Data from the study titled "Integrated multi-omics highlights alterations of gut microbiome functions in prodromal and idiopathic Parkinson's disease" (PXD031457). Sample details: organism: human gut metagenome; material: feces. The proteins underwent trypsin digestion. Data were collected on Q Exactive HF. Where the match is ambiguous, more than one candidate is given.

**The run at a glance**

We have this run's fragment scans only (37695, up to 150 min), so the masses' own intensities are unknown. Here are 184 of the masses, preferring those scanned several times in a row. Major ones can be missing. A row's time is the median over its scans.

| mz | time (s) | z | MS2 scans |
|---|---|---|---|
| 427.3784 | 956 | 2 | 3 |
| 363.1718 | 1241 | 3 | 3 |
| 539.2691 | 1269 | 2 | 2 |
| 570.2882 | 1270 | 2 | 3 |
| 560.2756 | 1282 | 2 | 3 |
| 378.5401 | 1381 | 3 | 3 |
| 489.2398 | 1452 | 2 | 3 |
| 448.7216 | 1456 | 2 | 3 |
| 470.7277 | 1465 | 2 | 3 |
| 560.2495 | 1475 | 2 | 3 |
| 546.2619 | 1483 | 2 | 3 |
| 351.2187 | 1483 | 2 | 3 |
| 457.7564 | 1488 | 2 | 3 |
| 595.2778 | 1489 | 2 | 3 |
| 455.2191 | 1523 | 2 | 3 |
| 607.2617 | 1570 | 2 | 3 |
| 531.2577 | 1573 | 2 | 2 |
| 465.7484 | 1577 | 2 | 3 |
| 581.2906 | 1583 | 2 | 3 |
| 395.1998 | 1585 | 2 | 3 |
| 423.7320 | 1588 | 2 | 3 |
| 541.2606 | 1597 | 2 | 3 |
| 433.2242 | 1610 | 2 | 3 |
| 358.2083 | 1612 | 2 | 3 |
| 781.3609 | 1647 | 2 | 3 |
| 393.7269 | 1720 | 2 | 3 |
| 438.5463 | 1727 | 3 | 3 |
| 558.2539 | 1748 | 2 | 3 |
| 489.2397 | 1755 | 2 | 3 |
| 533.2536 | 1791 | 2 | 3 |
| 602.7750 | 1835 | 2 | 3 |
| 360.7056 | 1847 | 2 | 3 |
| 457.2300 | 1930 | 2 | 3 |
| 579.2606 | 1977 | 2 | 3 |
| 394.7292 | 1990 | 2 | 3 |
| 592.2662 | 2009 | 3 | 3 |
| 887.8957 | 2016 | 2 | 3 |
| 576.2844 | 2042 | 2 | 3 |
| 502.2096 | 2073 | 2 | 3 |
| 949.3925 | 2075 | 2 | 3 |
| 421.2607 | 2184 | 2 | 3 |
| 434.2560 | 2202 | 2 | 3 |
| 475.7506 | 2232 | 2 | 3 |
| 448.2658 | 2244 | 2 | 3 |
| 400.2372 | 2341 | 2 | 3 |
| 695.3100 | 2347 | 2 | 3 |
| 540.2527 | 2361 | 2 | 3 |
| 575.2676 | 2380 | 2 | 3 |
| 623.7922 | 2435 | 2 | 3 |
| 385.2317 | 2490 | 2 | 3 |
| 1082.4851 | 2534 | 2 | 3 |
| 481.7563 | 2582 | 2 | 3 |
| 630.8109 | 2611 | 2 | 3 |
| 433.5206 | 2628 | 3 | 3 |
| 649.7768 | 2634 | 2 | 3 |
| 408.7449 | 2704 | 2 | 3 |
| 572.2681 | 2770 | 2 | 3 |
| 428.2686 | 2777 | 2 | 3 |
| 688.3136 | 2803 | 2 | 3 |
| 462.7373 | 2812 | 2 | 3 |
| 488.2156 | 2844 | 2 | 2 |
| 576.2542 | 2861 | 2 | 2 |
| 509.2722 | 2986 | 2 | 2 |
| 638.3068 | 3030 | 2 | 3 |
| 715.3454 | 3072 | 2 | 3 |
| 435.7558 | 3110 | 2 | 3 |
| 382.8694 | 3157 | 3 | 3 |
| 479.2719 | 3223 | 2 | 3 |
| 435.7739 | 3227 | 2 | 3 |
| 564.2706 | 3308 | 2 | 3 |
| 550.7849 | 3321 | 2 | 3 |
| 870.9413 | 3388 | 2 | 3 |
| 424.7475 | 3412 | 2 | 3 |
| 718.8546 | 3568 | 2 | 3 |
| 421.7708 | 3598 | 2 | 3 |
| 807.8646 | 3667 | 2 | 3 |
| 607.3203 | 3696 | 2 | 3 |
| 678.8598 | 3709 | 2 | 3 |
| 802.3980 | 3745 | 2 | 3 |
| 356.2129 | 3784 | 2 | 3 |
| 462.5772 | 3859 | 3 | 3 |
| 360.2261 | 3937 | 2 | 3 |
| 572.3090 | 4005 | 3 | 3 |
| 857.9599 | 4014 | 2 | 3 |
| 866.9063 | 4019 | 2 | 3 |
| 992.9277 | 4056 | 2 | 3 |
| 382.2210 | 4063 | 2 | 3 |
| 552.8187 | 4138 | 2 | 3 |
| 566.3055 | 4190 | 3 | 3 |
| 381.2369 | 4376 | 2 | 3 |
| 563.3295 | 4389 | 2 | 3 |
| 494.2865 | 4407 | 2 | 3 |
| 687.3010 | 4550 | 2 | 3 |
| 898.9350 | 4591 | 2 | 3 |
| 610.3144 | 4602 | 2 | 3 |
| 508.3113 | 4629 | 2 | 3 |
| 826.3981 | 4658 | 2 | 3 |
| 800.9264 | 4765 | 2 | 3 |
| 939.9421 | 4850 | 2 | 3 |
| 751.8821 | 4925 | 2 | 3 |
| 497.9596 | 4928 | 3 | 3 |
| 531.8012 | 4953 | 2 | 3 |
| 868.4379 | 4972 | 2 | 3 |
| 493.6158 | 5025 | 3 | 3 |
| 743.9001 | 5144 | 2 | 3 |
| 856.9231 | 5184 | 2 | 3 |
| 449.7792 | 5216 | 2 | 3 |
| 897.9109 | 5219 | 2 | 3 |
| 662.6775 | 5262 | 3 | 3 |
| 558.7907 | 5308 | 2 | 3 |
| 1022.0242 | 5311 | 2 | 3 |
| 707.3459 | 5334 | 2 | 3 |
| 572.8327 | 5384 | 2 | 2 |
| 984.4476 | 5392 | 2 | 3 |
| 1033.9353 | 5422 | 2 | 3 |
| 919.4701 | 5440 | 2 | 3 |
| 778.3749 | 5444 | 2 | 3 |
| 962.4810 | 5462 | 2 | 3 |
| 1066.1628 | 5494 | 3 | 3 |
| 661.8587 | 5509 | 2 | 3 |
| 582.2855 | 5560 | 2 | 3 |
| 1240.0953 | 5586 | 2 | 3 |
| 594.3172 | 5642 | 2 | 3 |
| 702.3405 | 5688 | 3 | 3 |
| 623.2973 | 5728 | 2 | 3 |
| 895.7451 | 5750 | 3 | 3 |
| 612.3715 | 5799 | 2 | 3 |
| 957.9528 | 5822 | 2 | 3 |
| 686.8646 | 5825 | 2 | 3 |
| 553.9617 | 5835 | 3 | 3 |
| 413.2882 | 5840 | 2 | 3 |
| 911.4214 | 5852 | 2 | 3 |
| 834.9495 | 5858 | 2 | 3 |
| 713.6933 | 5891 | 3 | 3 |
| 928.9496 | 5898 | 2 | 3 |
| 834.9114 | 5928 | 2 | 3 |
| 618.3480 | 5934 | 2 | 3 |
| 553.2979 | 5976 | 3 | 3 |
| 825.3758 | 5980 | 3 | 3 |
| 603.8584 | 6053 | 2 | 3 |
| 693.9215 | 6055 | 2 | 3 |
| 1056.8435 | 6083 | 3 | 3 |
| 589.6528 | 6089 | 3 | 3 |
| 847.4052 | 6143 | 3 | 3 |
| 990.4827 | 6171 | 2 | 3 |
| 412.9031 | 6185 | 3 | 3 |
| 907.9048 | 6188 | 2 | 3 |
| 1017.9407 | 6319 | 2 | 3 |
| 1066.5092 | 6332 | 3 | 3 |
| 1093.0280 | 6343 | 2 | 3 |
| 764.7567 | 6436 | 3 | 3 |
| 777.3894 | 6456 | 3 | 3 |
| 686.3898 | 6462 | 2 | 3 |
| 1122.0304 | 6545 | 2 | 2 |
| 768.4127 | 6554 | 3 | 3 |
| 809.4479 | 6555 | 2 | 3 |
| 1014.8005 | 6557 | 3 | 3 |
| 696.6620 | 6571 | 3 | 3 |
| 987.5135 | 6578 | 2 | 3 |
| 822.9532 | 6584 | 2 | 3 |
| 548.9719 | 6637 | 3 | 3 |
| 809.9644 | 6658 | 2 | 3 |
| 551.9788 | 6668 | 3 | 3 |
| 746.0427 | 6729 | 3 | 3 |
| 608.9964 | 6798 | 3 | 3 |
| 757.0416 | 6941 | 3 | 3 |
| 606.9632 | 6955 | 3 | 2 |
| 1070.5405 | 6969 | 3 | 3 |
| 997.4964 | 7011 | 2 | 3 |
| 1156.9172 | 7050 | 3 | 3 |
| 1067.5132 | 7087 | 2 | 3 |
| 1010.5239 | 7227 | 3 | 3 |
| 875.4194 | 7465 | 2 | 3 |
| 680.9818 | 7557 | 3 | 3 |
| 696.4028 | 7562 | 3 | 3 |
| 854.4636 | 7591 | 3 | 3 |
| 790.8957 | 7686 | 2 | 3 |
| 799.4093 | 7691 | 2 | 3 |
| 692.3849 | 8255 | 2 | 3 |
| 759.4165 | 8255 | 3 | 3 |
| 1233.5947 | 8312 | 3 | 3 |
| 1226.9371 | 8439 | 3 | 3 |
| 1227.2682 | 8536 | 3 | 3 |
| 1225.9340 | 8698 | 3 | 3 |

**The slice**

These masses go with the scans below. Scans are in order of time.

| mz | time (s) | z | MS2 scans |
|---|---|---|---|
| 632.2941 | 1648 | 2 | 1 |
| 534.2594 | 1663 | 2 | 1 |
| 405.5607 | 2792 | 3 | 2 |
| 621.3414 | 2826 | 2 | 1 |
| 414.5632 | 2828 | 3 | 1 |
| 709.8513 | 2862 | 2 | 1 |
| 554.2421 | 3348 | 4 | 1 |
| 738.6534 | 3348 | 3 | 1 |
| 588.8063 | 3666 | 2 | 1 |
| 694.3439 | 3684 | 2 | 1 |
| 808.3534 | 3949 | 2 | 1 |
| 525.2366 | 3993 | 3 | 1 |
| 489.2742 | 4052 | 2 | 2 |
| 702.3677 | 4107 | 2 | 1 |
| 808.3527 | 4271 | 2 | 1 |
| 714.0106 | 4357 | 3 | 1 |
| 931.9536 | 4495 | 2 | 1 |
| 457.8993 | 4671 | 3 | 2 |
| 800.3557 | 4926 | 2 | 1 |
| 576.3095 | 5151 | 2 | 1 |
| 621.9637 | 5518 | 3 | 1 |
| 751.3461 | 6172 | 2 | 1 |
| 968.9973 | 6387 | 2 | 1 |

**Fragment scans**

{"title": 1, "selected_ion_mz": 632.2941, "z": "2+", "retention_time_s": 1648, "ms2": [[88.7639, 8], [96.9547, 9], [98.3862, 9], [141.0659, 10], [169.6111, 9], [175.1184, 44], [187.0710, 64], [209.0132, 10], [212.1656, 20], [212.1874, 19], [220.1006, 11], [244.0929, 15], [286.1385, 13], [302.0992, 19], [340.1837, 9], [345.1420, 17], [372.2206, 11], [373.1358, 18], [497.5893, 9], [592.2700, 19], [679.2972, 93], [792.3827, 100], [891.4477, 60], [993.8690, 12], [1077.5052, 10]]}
Fragment annotation:
y1: 175.12
y5: 592.27
y6: 679.30
y7: 792.38
y8: 891.45
y10: 1077.51
b2: 187.07
b3: 244.09
b4: 373.14
a4: 345.14
int(GEV): 286.14
int(DGE): 302.10
Top hit: ADGEVLSSESNR
Chance of being right: 99%

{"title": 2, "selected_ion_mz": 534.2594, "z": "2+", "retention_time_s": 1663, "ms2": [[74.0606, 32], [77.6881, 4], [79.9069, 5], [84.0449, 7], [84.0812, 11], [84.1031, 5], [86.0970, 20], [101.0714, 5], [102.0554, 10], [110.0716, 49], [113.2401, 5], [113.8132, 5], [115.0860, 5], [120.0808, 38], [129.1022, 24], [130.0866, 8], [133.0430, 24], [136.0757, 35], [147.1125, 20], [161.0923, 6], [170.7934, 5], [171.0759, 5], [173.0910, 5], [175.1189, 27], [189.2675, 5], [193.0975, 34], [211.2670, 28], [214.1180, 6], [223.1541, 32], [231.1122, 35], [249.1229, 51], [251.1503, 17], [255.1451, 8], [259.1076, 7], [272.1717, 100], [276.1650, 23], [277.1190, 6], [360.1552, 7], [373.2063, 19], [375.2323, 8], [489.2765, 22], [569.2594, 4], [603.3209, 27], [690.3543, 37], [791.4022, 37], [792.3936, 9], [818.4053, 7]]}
Fragment annotation:
y1: 175.12
y2: 276.17
y3: 375.23
y4: 489.28
y5: 603.32
y6: 690.35
y7: 791.40
b2: 277.12
b2-H2O: 259.11
b3-H2O: 360.16
a1: 102.06
a2: 249.12
immonium T: 74.06
immonium E-H2O: 84.04
immonium F: 120.08
Top hit: EFTSNNVTR
Chance of being right: 99%

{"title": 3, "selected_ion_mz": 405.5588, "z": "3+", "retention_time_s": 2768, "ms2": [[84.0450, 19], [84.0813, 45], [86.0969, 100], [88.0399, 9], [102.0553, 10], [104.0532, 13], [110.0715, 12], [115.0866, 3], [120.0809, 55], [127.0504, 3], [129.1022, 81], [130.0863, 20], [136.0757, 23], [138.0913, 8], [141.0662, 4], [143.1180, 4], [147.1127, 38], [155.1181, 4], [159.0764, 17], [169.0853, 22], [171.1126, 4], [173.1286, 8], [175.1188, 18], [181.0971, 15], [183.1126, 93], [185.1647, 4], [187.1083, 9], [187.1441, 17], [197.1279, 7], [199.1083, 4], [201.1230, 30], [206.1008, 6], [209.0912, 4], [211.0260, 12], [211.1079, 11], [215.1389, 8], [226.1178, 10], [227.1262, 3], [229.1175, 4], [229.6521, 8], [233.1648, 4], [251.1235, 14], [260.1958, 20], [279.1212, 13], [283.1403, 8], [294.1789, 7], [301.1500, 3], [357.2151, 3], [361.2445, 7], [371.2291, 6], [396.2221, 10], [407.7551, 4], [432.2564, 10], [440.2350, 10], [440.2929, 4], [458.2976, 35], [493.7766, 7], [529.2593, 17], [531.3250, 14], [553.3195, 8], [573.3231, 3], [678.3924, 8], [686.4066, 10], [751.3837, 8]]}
Fragment annotation:
y1: 147.11
y2: 260.20
y3: 361.24
y4: 458.30
y4++: 229.65
y5: 573.32
y6: 686.41
y7++: 407.76
y9++: 493.78
b2: 229.12
b5: 529.26
y1-H2O: 129.10
y1-NH3: 130.09
b2-H2O: 211.11
a1: 102.06
a2: 201.12
int(GDK): 301.15
int(DKL): 357.22
immonium E-H2O: 84.05
immonium K-NH3: 84.08
immonium L/I: 86.10
immonium D: 88.04
Top hit: EVGDKLDPTLK
Chance of being right: 99%

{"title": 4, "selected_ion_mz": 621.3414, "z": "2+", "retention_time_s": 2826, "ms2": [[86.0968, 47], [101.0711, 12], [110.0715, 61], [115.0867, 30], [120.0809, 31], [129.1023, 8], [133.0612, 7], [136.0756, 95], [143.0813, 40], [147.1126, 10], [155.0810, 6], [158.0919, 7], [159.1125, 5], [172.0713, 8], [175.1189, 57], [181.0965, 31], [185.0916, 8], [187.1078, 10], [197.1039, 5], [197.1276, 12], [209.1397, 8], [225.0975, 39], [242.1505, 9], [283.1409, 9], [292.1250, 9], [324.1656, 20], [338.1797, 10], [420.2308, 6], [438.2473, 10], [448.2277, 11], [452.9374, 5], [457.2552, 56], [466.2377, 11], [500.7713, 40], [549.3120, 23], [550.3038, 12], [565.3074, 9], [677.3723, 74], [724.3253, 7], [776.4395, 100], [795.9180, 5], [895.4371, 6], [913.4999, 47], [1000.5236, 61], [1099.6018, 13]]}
Fragment annotation:
y1: 175.12
y4: 549.31
y5: 677.37
y6: 776.44
y7: 913.50
y7++: 457.26
y8: 1000.52
y8++: 500.77
y9: 1099.60
y9++: 550.30
b2: 143.08
b3: 242.15
b5: 466.24
b6: 565.31
y1-NH3: 158.09
b5-H2O: 448.23
b7-H2O++: 338.18
a2: 115.09
a5: 438.25
int(VS-CO): 159.11
int(VS): 187.11
int(SH-CO): 197.10
int(SH): 225.10
int(VSH): 324.17
immonium Q: 101.07
immonium H: 110.07
immonium F: 120.08
Top hit: AAVSHVQQVFR
Chance of being right: 99%

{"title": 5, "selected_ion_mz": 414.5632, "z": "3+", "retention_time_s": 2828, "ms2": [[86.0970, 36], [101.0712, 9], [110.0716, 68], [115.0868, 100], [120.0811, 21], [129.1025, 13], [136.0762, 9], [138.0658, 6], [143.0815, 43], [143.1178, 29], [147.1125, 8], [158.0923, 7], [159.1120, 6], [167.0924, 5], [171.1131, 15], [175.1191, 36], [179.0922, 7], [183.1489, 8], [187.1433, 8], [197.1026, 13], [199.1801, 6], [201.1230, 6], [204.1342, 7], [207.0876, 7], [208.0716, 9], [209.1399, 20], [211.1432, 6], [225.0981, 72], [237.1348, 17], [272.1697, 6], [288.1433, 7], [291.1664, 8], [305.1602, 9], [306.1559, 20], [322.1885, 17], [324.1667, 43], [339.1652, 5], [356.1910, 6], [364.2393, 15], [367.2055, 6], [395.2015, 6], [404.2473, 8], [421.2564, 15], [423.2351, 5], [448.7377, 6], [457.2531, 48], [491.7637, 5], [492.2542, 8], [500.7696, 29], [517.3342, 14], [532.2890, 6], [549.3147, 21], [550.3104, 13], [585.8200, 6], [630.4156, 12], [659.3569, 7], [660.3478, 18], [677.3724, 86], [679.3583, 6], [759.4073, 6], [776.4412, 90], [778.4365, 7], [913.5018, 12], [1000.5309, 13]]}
Same neutral mass as scan 4, in a different charge state and at about the same time. The peaks in common include scan 4's y1, y4, y5, y6, y7, y7++, y8 and y8++.
Fragment annotation:
y1: 175.12
y2: 322.19
y3: 421.26
y4: 549.31
y5: 677.37
y6: 776.44
y7: 913.50
y7++: 457.25
y8: 1000.53
y8++: 500.77
y9+++: 367.21
y10++: 585.82
b2: 143.08
y1-NH3: 158.09
y2-NH3: 305.16
y4-NH3: 532.29
y5-NH3: 660.35
y6-NH3: 759.41
y7-NH3++: 448.74
y8-H2O++: 491.76
y8-NH3++: 492.25
a2: 115.09
int(AV-CO): 143.12
int(AV): 171.11
int(SH-CO): 197.10
int(SH-H2O): 207.09
int(HV-CO): 209.14
int(SH): 225.10
int(HV): 237.13
int(VSH-H2O): 306.16
int(VSH): 324.17
int(VQQ): 356.19
int(AVSH): 395.20
int(VSHV): 423.24
immonium Q: 101.07
immonium H: 110.07
immonium F: 120.08
Top hit: AAVSHVQQVFR
Chance of being right: 99%

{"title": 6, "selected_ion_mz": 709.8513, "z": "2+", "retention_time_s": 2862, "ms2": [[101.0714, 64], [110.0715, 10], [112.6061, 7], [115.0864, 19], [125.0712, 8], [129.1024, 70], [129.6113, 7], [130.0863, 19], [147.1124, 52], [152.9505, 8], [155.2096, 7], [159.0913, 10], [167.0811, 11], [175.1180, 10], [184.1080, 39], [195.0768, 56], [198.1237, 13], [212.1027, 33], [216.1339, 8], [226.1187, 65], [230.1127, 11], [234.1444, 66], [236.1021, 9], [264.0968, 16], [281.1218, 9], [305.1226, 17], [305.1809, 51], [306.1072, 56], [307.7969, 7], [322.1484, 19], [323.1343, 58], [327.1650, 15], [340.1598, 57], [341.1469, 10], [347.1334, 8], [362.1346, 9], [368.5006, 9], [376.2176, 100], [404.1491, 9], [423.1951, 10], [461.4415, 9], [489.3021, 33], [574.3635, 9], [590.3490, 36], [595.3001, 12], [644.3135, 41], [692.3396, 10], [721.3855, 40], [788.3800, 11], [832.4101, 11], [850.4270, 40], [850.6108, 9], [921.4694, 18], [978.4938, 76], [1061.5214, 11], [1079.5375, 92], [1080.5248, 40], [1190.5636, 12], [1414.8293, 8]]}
Fragment annotation:
y1: 147.11
y2: 234.14
y3: 305.18
y4: 376.22
y5: 489.30
y6: 590.35
y7: 721.39
y8: 850.43
y9: 921.47
y10: 978.49
y11: 1079.54
b2: 212.10
b3: 340.16
y1-H2O: 129.10
y1-NH3: 130.09
y2-H2O: 216.13
y11-H2O: 1061.52
y12-NH3: 1190.56
y12-H2O++: 595.30
y13-NH3++: 644.31
b2-NH3: 195.08
b3-H2O: 322.15
b3-NH3: 323.13
b4-H2O: 423.20
a2: 184.11
int(PQ-CO): 198.12
int(PQ): 226.12
int(QT): 230.11
int(PQT): 327.17
int(EMT): 362.13
immonium Q: 101.07
Top hit: NPQTGAEMTIAASK
Chance of being right: 99%

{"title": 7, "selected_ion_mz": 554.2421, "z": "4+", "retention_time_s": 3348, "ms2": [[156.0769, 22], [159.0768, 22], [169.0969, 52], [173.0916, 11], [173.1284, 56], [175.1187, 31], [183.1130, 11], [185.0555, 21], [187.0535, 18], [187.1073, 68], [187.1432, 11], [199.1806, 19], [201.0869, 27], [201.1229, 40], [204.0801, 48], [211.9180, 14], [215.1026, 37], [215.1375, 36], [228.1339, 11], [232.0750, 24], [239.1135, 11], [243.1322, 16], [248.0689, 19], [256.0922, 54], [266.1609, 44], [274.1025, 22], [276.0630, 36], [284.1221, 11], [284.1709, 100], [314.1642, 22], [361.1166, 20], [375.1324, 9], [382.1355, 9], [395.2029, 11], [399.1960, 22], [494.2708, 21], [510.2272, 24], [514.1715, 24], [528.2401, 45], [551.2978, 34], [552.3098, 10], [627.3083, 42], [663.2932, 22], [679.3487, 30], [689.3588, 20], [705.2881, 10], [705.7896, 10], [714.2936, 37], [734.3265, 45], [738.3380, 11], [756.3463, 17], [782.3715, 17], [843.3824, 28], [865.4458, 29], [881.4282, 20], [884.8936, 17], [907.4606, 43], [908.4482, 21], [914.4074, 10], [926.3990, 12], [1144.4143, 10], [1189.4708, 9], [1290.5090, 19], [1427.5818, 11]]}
Fragment annotation:
y2: 284.17
y3: 399.20
y4: 528.24
y5: 627.31
y6: 756.35
y7: 843.38
y8: 914.41
y10: 1189.47
y11: 1290.51
y12: 1427.58
y12++: 714.29
y15++: 884.89
b2: 215.10
b3: 375.13
y2-H2O: 266.16
y4-H2O: 510.23
y6-H2O: 738.34
y12-H2O++: 705.29
y12-NH3++: 705.79
a2: 187.11
int(DAS-H2O): 256.09
int(DAS): 274.10
int(C(cam)AE): 361.12
int(EDH): 382.14
int(HTC(cam)D): 514.17
Top hit: VDC(cam)AELVHTC(cam)DASEVEDHK
Chance of being right: 99%

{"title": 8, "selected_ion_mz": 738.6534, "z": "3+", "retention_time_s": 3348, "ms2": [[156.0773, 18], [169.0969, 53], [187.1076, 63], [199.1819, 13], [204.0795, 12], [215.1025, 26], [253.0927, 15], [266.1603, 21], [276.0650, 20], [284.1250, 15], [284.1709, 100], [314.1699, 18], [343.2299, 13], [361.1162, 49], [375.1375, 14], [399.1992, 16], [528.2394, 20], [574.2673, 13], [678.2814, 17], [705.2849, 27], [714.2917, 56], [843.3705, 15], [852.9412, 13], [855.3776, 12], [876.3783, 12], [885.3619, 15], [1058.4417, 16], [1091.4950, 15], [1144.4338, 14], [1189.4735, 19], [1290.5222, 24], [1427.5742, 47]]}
Same neutral mass as scan 7, at another charge and at about the same time. Shared peaks include that scan's y2, y3, y4, y7, y10, y11, y12 and y12++.
Fragment annotation:
y2: 284.17
y3: 399.20
y4: 528.24
y7: 843.37
y10: 1189.47
y11: 1290.52
y12: 1427.57
y12++: 714.29
b2: 215.10
b3: 375.14
y2-H2O: 266.16
y12-H2O++: 705.28
y15-NH3++: 876.38
a2: 187.11
int(DH): 253.09
int(DC(cam)): 276.07
int(AEL): 314.17
int(C(cam)AE): 361.12
Top hit: VDC(cam)AELVHTC(cam)DASEVEDHK
Chance of being right: 99%

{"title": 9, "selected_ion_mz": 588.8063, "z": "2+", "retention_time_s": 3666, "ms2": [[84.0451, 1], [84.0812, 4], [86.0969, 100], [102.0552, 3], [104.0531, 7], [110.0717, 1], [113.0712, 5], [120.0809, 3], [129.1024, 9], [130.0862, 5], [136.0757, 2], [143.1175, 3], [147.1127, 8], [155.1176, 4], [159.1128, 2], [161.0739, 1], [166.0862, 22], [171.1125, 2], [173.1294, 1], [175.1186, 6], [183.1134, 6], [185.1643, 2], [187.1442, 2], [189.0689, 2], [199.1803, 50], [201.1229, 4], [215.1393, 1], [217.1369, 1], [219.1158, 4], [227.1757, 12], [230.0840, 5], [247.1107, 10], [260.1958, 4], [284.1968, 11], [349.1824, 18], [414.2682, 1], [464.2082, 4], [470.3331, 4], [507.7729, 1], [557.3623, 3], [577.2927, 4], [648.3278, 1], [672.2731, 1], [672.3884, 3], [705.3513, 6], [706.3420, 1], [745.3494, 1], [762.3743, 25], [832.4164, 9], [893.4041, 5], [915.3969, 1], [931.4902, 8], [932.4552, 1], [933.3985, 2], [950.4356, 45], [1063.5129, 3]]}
Fragment annotation:
y1: 175.12
y3: 349.18
y4: 464.21
y5: 577.29
y6: 648.33
y7: 705.35
y8: 762.37
y9: 893.40
y10: 950.44
y11: 1063.51
b2: 227.18
b3: 284.20
y8-NH3: 745.35
y10-NH3: 933.40
a2: 199.18
int(IG-CO): 143.12
int(GM-CO): 161.07
int(IG): 171.11
int(GM): 189.07
immonium L/I: 86.10
immonium M: 104.05
Top hit: IIGMGGALDSSR
Chance of being right: 99%

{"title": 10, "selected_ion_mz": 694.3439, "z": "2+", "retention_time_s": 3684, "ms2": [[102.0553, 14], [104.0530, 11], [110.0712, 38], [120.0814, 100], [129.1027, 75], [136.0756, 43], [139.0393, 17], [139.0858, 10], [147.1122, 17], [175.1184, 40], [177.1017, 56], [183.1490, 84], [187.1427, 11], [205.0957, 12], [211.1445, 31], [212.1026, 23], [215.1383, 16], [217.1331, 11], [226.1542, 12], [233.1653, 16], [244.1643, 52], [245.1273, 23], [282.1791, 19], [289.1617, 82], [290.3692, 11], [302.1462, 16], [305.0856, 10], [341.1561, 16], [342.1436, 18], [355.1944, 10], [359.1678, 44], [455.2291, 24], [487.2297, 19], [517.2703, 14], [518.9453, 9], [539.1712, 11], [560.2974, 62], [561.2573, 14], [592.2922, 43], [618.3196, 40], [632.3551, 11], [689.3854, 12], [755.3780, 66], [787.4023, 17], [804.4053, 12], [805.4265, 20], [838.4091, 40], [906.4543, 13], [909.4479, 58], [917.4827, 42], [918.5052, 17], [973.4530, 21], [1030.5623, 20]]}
Fragment annotation:
y1: 175.12
y3: 289.16
y5: 517.27
y6: 618.32
y7: 755.38
y9: 973.45
y9++: 487.23
y11++: 592.29
b2: 205.10
b3: 302.15
y8-CH4SO: 838.41
y9-CH4SO: 909.45
y9-CH4SO++: 455.23
y11-CH4SO++: 560.30
a2: 177.10
int(PIA): 282.18
immonium M: 104.05
immonium H: 110.07
immonium F: 120.08
Top hit: GFPIAM(ox)HTLDGGR
Chance of being right: 99%

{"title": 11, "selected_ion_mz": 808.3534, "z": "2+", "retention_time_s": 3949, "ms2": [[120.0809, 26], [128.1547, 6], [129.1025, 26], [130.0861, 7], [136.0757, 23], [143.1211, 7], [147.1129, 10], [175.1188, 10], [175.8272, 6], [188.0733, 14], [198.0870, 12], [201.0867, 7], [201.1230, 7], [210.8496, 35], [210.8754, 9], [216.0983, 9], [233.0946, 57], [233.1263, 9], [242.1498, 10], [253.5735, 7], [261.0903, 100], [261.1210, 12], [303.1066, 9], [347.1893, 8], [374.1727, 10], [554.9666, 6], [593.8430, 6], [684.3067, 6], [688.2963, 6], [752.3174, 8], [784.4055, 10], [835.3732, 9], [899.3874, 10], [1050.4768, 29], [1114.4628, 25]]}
Fragment annotation:
y1: 147.11
y3: 347.19
y6: 752.32
y7: 899.39
y9: 1114.46
b2: 261.09
b3: 374.17
y1-H2O: 129.10
y1-NH3: 130.09
y9-CH4SO: 1050.48
a2: 233.09
int(QS-H2O): 198.09
int(AE): 201.09
int(QS): 216.10
int(IQ): 242.15
immonium F: 120.08
Top hit: MEIQSQFEEM(ox)AEK
Chance of being right: 99%

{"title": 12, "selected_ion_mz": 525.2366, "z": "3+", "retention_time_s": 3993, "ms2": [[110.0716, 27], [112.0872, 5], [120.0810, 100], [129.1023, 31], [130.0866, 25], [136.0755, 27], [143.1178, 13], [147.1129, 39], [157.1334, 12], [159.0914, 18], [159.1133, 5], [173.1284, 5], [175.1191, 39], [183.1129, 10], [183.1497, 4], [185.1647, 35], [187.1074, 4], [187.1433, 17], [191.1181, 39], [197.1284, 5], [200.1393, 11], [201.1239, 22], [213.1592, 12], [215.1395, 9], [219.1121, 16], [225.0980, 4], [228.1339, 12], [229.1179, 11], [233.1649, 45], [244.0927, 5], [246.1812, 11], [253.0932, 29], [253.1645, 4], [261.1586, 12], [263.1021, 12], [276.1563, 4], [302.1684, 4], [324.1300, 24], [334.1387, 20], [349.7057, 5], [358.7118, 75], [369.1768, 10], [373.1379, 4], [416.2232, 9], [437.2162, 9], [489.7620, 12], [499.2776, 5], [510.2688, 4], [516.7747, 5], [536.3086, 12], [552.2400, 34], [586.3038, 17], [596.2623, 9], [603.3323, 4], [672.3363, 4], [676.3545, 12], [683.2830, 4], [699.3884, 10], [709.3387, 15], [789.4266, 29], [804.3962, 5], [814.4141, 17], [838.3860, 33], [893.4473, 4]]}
Fragment annotation:
y1: 147.11
y2: 246.18
y6: 804.40
b2: 253.09
b3: 324.13
b4: 437.22
b4++: 219.11
b5: 552.24
b6: 683.28
y1-H2O: 129.10
y1-NH3: 130.09
y5-NH3: 672.34
a2: 225.10
int(DQE): 373.14
immonium H: 110.07
immonium W: 159.09
Top hit: DHAIDMSDQEWVK
Chance of being right: 99%

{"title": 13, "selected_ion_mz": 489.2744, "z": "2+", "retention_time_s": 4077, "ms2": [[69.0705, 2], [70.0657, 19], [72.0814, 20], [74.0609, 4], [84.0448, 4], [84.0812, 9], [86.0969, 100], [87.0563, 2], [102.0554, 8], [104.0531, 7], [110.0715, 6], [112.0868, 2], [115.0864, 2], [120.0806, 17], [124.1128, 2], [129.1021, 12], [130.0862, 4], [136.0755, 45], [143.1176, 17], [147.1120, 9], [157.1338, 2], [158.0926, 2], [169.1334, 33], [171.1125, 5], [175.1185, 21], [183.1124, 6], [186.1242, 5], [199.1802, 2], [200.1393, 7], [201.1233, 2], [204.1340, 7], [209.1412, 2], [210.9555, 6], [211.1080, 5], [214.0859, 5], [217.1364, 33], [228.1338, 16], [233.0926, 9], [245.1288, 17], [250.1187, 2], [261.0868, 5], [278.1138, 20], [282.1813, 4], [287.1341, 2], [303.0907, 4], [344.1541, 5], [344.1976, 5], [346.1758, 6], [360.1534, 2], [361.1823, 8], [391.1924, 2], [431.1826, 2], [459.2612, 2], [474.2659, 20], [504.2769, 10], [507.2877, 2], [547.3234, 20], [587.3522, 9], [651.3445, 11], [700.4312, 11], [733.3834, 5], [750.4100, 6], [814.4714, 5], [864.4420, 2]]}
Fragment annotation:
y1: 175.12
y3: 361.18
y4: 474.27
y5: 587.35
y6: 700.43
y7: 814.47
b2: 278.11
b3: 391.19
b4: 504.28
y1-NH3: 158.09
y3-NH3: 344.15
b2-NH3: 261.09
a2: 250.12
int(NI-CO): 200.14
int(NI): 228.13
immonium E-H2O: 84.04
immonium L/I: 86.10
immonium N: 87.06
immonium E: 102.06
immonium R-NH3: 112.09
immonium Y: 136.08
Top hit: YNILLEGR
Chance of being right: 98%

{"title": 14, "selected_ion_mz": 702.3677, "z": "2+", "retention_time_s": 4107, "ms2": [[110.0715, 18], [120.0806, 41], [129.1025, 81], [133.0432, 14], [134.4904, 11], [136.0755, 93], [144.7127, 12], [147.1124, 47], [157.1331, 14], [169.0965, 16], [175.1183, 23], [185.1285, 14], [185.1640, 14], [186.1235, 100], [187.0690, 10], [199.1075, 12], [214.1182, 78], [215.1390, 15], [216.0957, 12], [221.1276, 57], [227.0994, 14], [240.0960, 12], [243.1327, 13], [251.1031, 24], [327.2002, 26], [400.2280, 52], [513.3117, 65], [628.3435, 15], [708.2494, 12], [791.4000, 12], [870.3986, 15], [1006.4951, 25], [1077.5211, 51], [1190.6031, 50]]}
Fragment annotation:
y1: 175.12
y4: 400.23
y5: 513.31
y6: 628.34
y7: 791.40
y9: 1006.50
y10: 1077.52
y11: 1190.60
b2: 214.12
b3: 327.20
a2: 186.12
int(LA-CO): 157.13
int(PA): 169.10
int(LA): 185.13
int(NT): 216.10
immonium Y: 136.08
Top hit: NVLANTYDIPAGR
Chance of being right: 99%

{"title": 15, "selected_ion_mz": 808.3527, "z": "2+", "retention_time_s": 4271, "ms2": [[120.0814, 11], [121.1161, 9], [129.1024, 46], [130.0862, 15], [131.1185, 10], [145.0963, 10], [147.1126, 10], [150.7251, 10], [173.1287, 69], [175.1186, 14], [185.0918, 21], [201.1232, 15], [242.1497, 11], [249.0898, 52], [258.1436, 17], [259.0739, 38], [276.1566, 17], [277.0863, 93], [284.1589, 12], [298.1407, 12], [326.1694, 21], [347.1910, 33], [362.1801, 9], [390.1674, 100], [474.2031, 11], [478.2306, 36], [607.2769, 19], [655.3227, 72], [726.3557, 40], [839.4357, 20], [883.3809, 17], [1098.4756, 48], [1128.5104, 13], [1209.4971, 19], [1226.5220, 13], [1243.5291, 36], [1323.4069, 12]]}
Fragment annotation:
y1: 147.11
y2: 276.16
y3: 347.19
y4: 478.23
y5: 607.28
y7: 883.38
y9: 1098.48
y10: 1226.52
b2: 277.09
b3: 390.17
y1-H2O: 129.10
y1-NH3: 130.09
y2-H2O: 258.14
y10-NH3: 1209.50
b2-H2O: 259.07
b3-CH4SO: 326.17
a2: 249.09
a3: 362.18
int(IQ): 242.15
immonium F: 120.08
Top hit: M(ox)EIQSQFEEMAEK
Chance of being right: 99%

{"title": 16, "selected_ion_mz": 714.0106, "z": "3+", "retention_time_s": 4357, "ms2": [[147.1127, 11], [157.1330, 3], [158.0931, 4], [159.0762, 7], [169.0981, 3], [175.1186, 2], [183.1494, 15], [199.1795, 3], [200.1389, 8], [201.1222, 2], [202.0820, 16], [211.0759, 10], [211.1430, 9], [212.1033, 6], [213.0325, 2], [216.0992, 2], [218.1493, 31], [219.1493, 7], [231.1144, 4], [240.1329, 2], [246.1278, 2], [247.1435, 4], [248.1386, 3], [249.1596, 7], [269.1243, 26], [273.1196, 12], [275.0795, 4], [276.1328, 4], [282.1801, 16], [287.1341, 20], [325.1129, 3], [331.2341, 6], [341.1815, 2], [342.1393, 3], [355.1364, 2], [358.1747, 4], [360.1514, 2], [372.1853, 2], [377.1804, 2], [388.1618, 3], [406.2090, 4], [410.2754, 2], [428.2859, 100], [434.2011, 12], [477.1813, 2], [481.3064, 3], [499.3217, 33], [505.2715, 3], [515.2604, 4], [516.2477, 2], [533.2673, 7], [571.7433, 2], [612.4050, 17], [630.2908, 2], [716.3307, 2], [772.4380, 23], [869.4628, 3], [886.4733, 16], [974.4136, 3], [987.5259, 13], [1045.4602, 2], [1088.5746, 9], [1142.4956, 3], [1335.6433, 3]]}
Fragment annotation:
y1: 147.11
y2: 218.15
y3: 331.23
y4: 428.29
y5: 499.32
y6: 612.41
y7: 772.44
y8: 886.47
y9: 987.53
y10: 1088.57
y12: 1335.64
b2: 159.08
b3: 287.13
b4: 434.20
b5: 533.27
y2-H2O: 200.14
y2-NH3: 201.12
y4-H2O: 410.28
y8-NH3: 869.46
b3-H2O: 269.12
b5-H2O: 515.26
b5-NH3: 516.25
b7-H2O: 716.33
a4: 406.21
int(AP): 169.10
int(PI-CO): 183.15
int(SN): 202.08
int(PI): 211.14
int(TN): 216.10
int(FV-CO): 219.15
int(FV): 247.14
int(QF-CO): 248.14
int(SNA): 273.12
int(NC(cam)): 275.08
int(QF): 276.13
int(LAP): 282.18
int(SNAS): 360.15
int(VSNA): 372.19
int(TQF): 377.18
int(NC(cam)L): 388.16
Top hit: GTQFVSNASC(cam)TTNC(cam)LAPIAK
Chance of being right: 99%

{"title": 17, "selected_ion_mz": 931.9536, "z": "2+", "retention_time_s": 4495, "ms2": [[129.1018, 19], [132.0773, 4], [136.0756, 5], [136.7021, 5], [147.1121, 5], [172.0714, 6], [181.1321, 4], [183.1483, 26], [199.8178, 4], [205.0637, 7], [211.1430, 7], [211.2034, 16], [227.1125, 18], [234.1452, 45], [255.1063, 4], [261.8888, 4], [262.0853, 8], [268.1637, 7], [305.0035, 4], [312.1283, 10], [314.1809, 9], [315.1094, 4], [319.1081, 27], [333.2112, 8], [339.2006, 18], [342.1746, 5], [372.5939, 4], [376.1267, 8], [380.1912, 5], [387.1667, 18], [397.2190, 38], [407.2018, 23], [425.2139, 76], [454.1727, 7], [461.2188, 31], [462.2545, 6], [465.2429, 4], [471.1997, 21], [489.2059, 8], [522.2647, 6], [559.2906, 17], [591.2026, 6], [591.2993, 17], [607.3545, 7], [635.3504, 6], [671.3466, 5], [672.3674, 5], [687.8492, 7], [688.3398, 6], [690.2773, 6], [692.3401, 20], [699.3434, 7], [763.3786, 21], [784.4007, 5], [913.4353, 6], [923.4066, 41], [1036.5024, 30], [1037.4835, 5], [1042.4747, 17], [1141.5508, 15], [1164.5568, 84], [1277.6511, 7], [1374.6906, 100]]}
Fragment annotation:
y1: 147.11
y2: 234.15
y3: 333.21
y4: 462.25
y5: 591.30
y6: 692.34
y7: 763.38
y8: 923.41
y9: 1036.50
y11: 1164.56
y12: 1277.65
y13: 1374.69
y13++: 687.85
b5: 342.17
b6: 489.21
b8: 699.34
y1-H2O: 129.10
b6-CH4SO: 425.21
b6-H2O: 471.20
b7-CH4SO: 522.26
b8-CH4SO: 635.35
a5: 314.18
a6: 461.22
int(GGG): 172.07
int(PI-CO): 183.15
int(GM(ox)): 205.06
int(PI): 211.14
int(GGM(ox)): 262.09
int(PIG): 268.16
int(GGGM(ox)): 319.11
int(PIGA): 339.20
Top hit: GLGGGM(ox)PIGAIC(cam)ATEEVSK
Chance of being right: 99%

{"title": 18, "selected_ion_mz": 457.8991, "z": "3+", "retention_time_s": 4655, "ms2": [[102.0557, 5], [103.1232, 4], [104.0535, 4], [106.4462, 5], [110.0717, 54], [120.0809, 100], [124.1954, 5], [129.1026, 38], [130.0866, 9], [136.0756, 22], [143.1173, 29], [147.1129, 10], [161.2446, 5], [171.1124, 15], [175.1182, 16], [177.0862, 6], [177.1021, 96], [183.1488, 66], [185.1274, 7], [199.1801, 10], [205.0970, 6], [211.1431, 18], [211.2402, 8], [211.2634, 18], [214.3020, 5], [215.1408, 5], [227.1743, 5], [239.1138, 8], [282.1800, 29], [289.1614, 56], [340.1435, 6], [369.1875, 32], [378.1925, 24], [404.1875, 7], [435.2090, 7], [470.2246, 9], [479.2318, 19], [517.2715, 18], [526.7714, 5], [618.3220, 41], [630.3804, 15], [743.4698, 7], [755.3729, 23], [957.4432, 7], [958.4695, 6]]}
Against scan 10, this peptide measures about 16.00 Da lighter. Recurring here: that scan's b2, y1, y3, y5, y6 and y7. Moved by the same mass, divided by the ion's charge: scan 10's y9++ to 479.23.
Fragment annotation:
y1: 175.12
y3: 289.16
y4: 404.19
y5: 517.27
y6: 618.32
y7: 755.37
y7++: 378.19
y9++: 479.23
b2: 205.10
y7-H2O++: 369.19
y9-H2O++: 470.22
y10-H2O++: 526.77
a2: 177.10
int(PI-CO): 183.15
int(IA): 185.13
int(PI): 211.14
int(HT): 239.11
int(PIA): 282.18
int(AMH): 340.14
immonium M: 104.05
immonium H: 110.07
immonium F: 120.08
Top hit: GFPIAMHTLDGGR
Chance of being right: 99%

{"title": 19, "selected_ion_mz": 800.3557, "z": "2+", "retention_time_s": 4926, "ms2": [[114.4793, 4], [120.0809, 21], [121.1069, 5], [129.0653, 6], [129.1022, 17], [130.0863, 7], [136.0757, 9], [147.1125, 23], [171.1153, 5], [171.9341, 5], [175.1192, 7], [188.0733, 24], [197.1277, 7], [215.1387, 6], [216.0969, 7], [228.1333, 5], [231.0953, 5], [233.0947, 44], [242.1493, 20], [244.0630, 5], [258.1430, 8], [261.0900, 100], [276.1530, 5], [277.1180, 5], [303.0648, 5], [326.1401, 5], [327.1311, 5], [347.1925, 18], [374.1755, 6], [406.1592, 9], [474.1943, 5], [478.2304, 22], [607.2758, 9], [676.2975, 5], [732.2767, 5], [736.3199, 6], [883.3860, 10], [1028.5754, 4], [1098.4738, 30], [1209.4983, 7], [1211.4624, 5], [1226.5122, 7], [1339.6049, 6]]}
Relative to scan 15, this peptide measures about 15.99 Da lighter. Shared peaks include scan 15's y1, y2, y3, y4, y5, y7, y9 and y10. Moved by the same mass: scan 15's b2 to 261.09, b3 to 374.18.
Fragment annotation:
y1: 147.11
y2: 276.15
y3: 347.19
y4: 478.23
y5: 607.28
y6: 736.32
y7: 883.39
y9: 1098.47
y10: 1226.51
y11: 1339.60
b2: 261.09
b3: 374.18
y1-H2O: 129.10
y1-NH3: 130.09
y2-H2O: 258.14
y10-NH3: 1209.50
a2: 233.09
int(QS): 216.10
int(IQ): 242.15
int(FE): 277.12
int(FEE): 406.16
immonium F: 120.08
Top hit: MEIQSQFEEMAEK
Chance of being right: 99%

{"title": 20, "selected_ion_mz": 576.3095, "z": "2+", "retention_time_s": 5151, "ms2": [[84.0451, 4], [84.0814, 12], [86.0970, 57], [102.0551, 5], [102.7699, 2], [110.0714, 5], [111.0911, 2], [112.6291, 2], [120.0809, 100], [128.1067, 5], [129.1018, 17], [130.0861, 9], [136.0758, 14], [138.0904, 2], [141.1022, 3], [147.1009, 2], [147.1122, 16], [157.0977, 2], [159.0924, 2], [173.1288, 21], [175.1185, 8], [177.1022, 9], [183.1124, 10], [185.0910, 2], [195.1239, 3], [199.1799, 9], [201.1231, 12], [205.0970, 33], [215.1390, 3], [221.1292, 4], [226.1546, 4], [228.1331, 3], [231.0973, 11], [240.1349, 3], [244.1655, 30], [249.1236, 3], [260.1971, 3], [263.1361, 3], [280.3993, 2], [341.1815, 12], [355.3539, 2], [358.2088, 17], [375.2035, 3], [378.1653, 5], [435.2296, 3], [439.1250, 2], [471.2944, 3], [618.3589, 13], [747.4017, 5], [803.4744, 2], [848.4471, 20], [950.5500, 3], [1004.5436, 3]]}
Fragment annotation: no assignments
Top hit: unknown

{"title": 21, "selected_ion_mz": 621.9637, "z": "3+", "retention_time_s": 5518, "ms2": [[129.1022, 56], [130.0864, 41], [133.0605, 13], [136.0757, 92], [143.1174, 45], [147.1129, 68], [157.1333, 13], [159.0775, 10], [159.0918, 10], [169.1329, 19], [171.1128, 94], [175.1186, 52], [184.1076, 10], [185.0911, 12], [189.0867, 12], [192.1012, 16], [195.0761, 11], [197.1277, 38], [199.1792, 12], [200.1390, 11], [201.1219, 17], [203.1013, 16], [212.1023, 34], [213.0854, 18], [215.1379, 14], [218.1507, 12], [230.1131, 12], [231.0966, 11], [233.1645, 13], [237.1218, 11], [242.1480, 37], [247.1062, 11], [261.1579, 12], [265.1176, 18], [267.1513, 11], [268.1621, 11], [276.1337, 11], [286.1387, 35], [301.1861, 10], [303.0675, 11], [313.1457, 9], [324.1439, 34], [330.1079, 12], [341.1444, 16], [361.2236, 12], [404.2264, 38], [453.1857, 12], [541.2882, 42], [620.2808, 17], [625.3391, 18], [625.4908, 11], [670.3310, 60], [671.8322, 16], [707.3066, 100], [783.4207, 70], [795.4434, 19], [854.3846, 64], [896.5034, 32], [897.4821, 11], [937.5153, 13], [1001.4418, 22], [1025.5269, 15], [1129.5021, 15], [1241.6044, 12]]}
Fragment annotation:
y1: 147.11
y2: 218.15
y3: 404.23
y4: 541.29
y5: 670.33
y6: 783.42
y7: 896.50
y8: 1025.53
y10: 1241.60
y11++: 671.83
b3: 230.11
y1-H2O: 129.10
y1-NH3: 130.09
y2-H2O: 200.14
y2-NH3: 201.12
b3-H2O: 212.10
b4-H2O: 341.14
int(EHW): 453.19
immonium Y: 136.08
immonium W: 159.09
Top hit: AGTEYTSEELIEHWAK
Chance of being right: 99%

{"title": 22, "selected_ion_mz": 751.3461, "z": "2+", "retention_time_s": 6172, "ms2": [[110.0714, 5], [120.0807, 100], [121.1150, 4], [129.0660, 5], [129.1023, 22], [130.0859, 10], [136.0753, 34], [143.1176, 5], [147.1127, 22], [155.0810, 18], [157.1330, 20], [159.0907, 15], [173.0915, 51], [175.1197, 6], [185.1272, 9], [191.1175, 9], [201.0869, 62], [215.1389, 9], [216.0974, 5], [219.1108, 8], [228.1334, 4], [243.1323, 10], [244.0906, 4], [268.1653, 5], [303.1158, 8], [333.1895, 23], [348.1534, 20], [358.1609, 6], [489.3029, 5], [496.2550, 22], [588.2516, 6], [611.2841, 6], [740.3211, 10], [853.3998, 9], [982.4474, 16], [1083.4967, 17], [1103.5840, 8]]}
Fragment annotation:
y1: 147.11
y2: 333.19
y3: 496.26
y4: 611.28
y5: 740.32
y6: 853.40
y7: 982.45
y8: 1083.50
b2: 201.09
b3: 348.15
y1-H2O: 129.10
y1-NH3: 130.09
a2: 173.09
int(FA-CO): 191.12
int(EI-CO): 215.14
int(FA): 219.11
int(EI): 243.13
int(IED): 358.16
immonium F: 120.08
immonium Y: 136.08
immonium W: 159.09
Top hit: AEFATEIEDYWK
Chance of being right: 99%

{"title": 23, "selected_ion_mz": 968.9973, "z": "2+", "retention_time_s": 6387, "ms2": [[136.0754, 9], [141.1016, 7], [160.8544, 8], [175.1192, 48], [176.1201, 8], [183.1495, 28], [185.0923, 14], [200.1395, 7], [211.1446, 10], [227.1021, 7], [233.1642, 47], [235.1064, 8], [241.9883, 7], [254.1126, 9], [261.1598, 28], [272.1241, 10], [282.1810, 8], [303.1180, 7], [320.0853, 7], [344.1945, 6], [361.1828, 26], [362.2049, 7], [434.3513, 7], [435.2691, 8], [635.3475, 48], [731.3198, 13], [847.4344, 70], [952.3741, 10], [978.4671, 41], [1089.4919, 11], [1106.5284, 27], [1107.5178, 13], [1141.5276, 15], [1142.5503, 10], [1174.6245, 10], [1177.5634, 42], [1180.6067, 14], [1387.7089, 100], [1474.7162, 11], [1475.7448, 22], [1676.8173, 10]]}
Fragment annotation:
y1: 175.12
y3: 435.27
y5: 635.35
y7: 847.43
y8: 978.47
y9: 1106.53
y10: 1177.56
y12: 1387.71
y13: 1474.72
y15: 1676.82
b2: 261.16
b3: 362.20
y9-NH3: 1089.49
b3-H2O: 344.19
a2: 233.16
int(PI-CO): 183.15
int(SP): 185.09
int(PI): 211.14
int(PIA): 282.18
Top hit: FITTSPIAQMPDAEFIR
Chance of being right: 99%

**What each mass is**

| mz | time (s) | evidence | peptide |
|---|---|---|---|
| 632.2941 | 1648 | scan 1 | ADGEVLSSESNR |
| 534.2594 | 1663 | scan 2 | EFTSNNVTR |
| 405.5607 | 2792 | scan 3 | EVGDKLDPTLK |
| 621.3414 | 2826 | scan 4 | AAVSHVQQVFR |
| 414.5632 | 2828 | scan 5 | AAVSHVQQVFR |
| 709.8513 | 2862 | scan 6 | NPQTGAEMTIAASK |
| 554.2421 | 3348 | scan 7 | VDC(cam)AELVHTC(cam)DASEVEDHK |
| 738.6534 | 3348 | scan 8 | VDC(cam)AELVHTC(cam)DASEVEDHK |
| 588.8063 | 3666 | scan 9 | IIGMGGALDSSR |
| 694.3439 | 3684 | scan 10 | GFPIAM(ox)HTLDGGR |
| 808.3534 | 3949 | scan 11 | MEIQSQFEEM(ox)AEK |
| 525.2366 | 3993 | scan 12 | DHAIDMSDQEWVK |
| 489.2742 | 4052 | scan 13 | YNILLEGR |
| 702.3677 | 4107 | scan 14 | NVLANTYDIPAGR |
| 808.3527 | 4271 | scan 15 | M(ox)EIQSQFEEMAEK |
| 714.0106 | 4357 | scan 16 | GTQFVSNASC(cam)TTNC(cam)LAPIAK |
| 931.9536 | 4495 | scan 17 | GLGGGM(ox)PIGAIC(cam)ATEEVSK |
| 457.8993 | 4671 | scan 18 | GFPIAMHTLDGGR |
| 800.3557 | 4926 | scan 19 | MEIQSQFEEMAEK |
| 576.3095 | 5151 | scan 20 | not assigned |
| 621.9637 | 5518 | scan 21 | AGTEYTSEELIEHWAK |
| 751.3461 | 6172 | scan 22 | AEFATEIEDYWK |
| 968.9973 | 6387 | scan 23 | FITTSPIAQMPDAEFIR |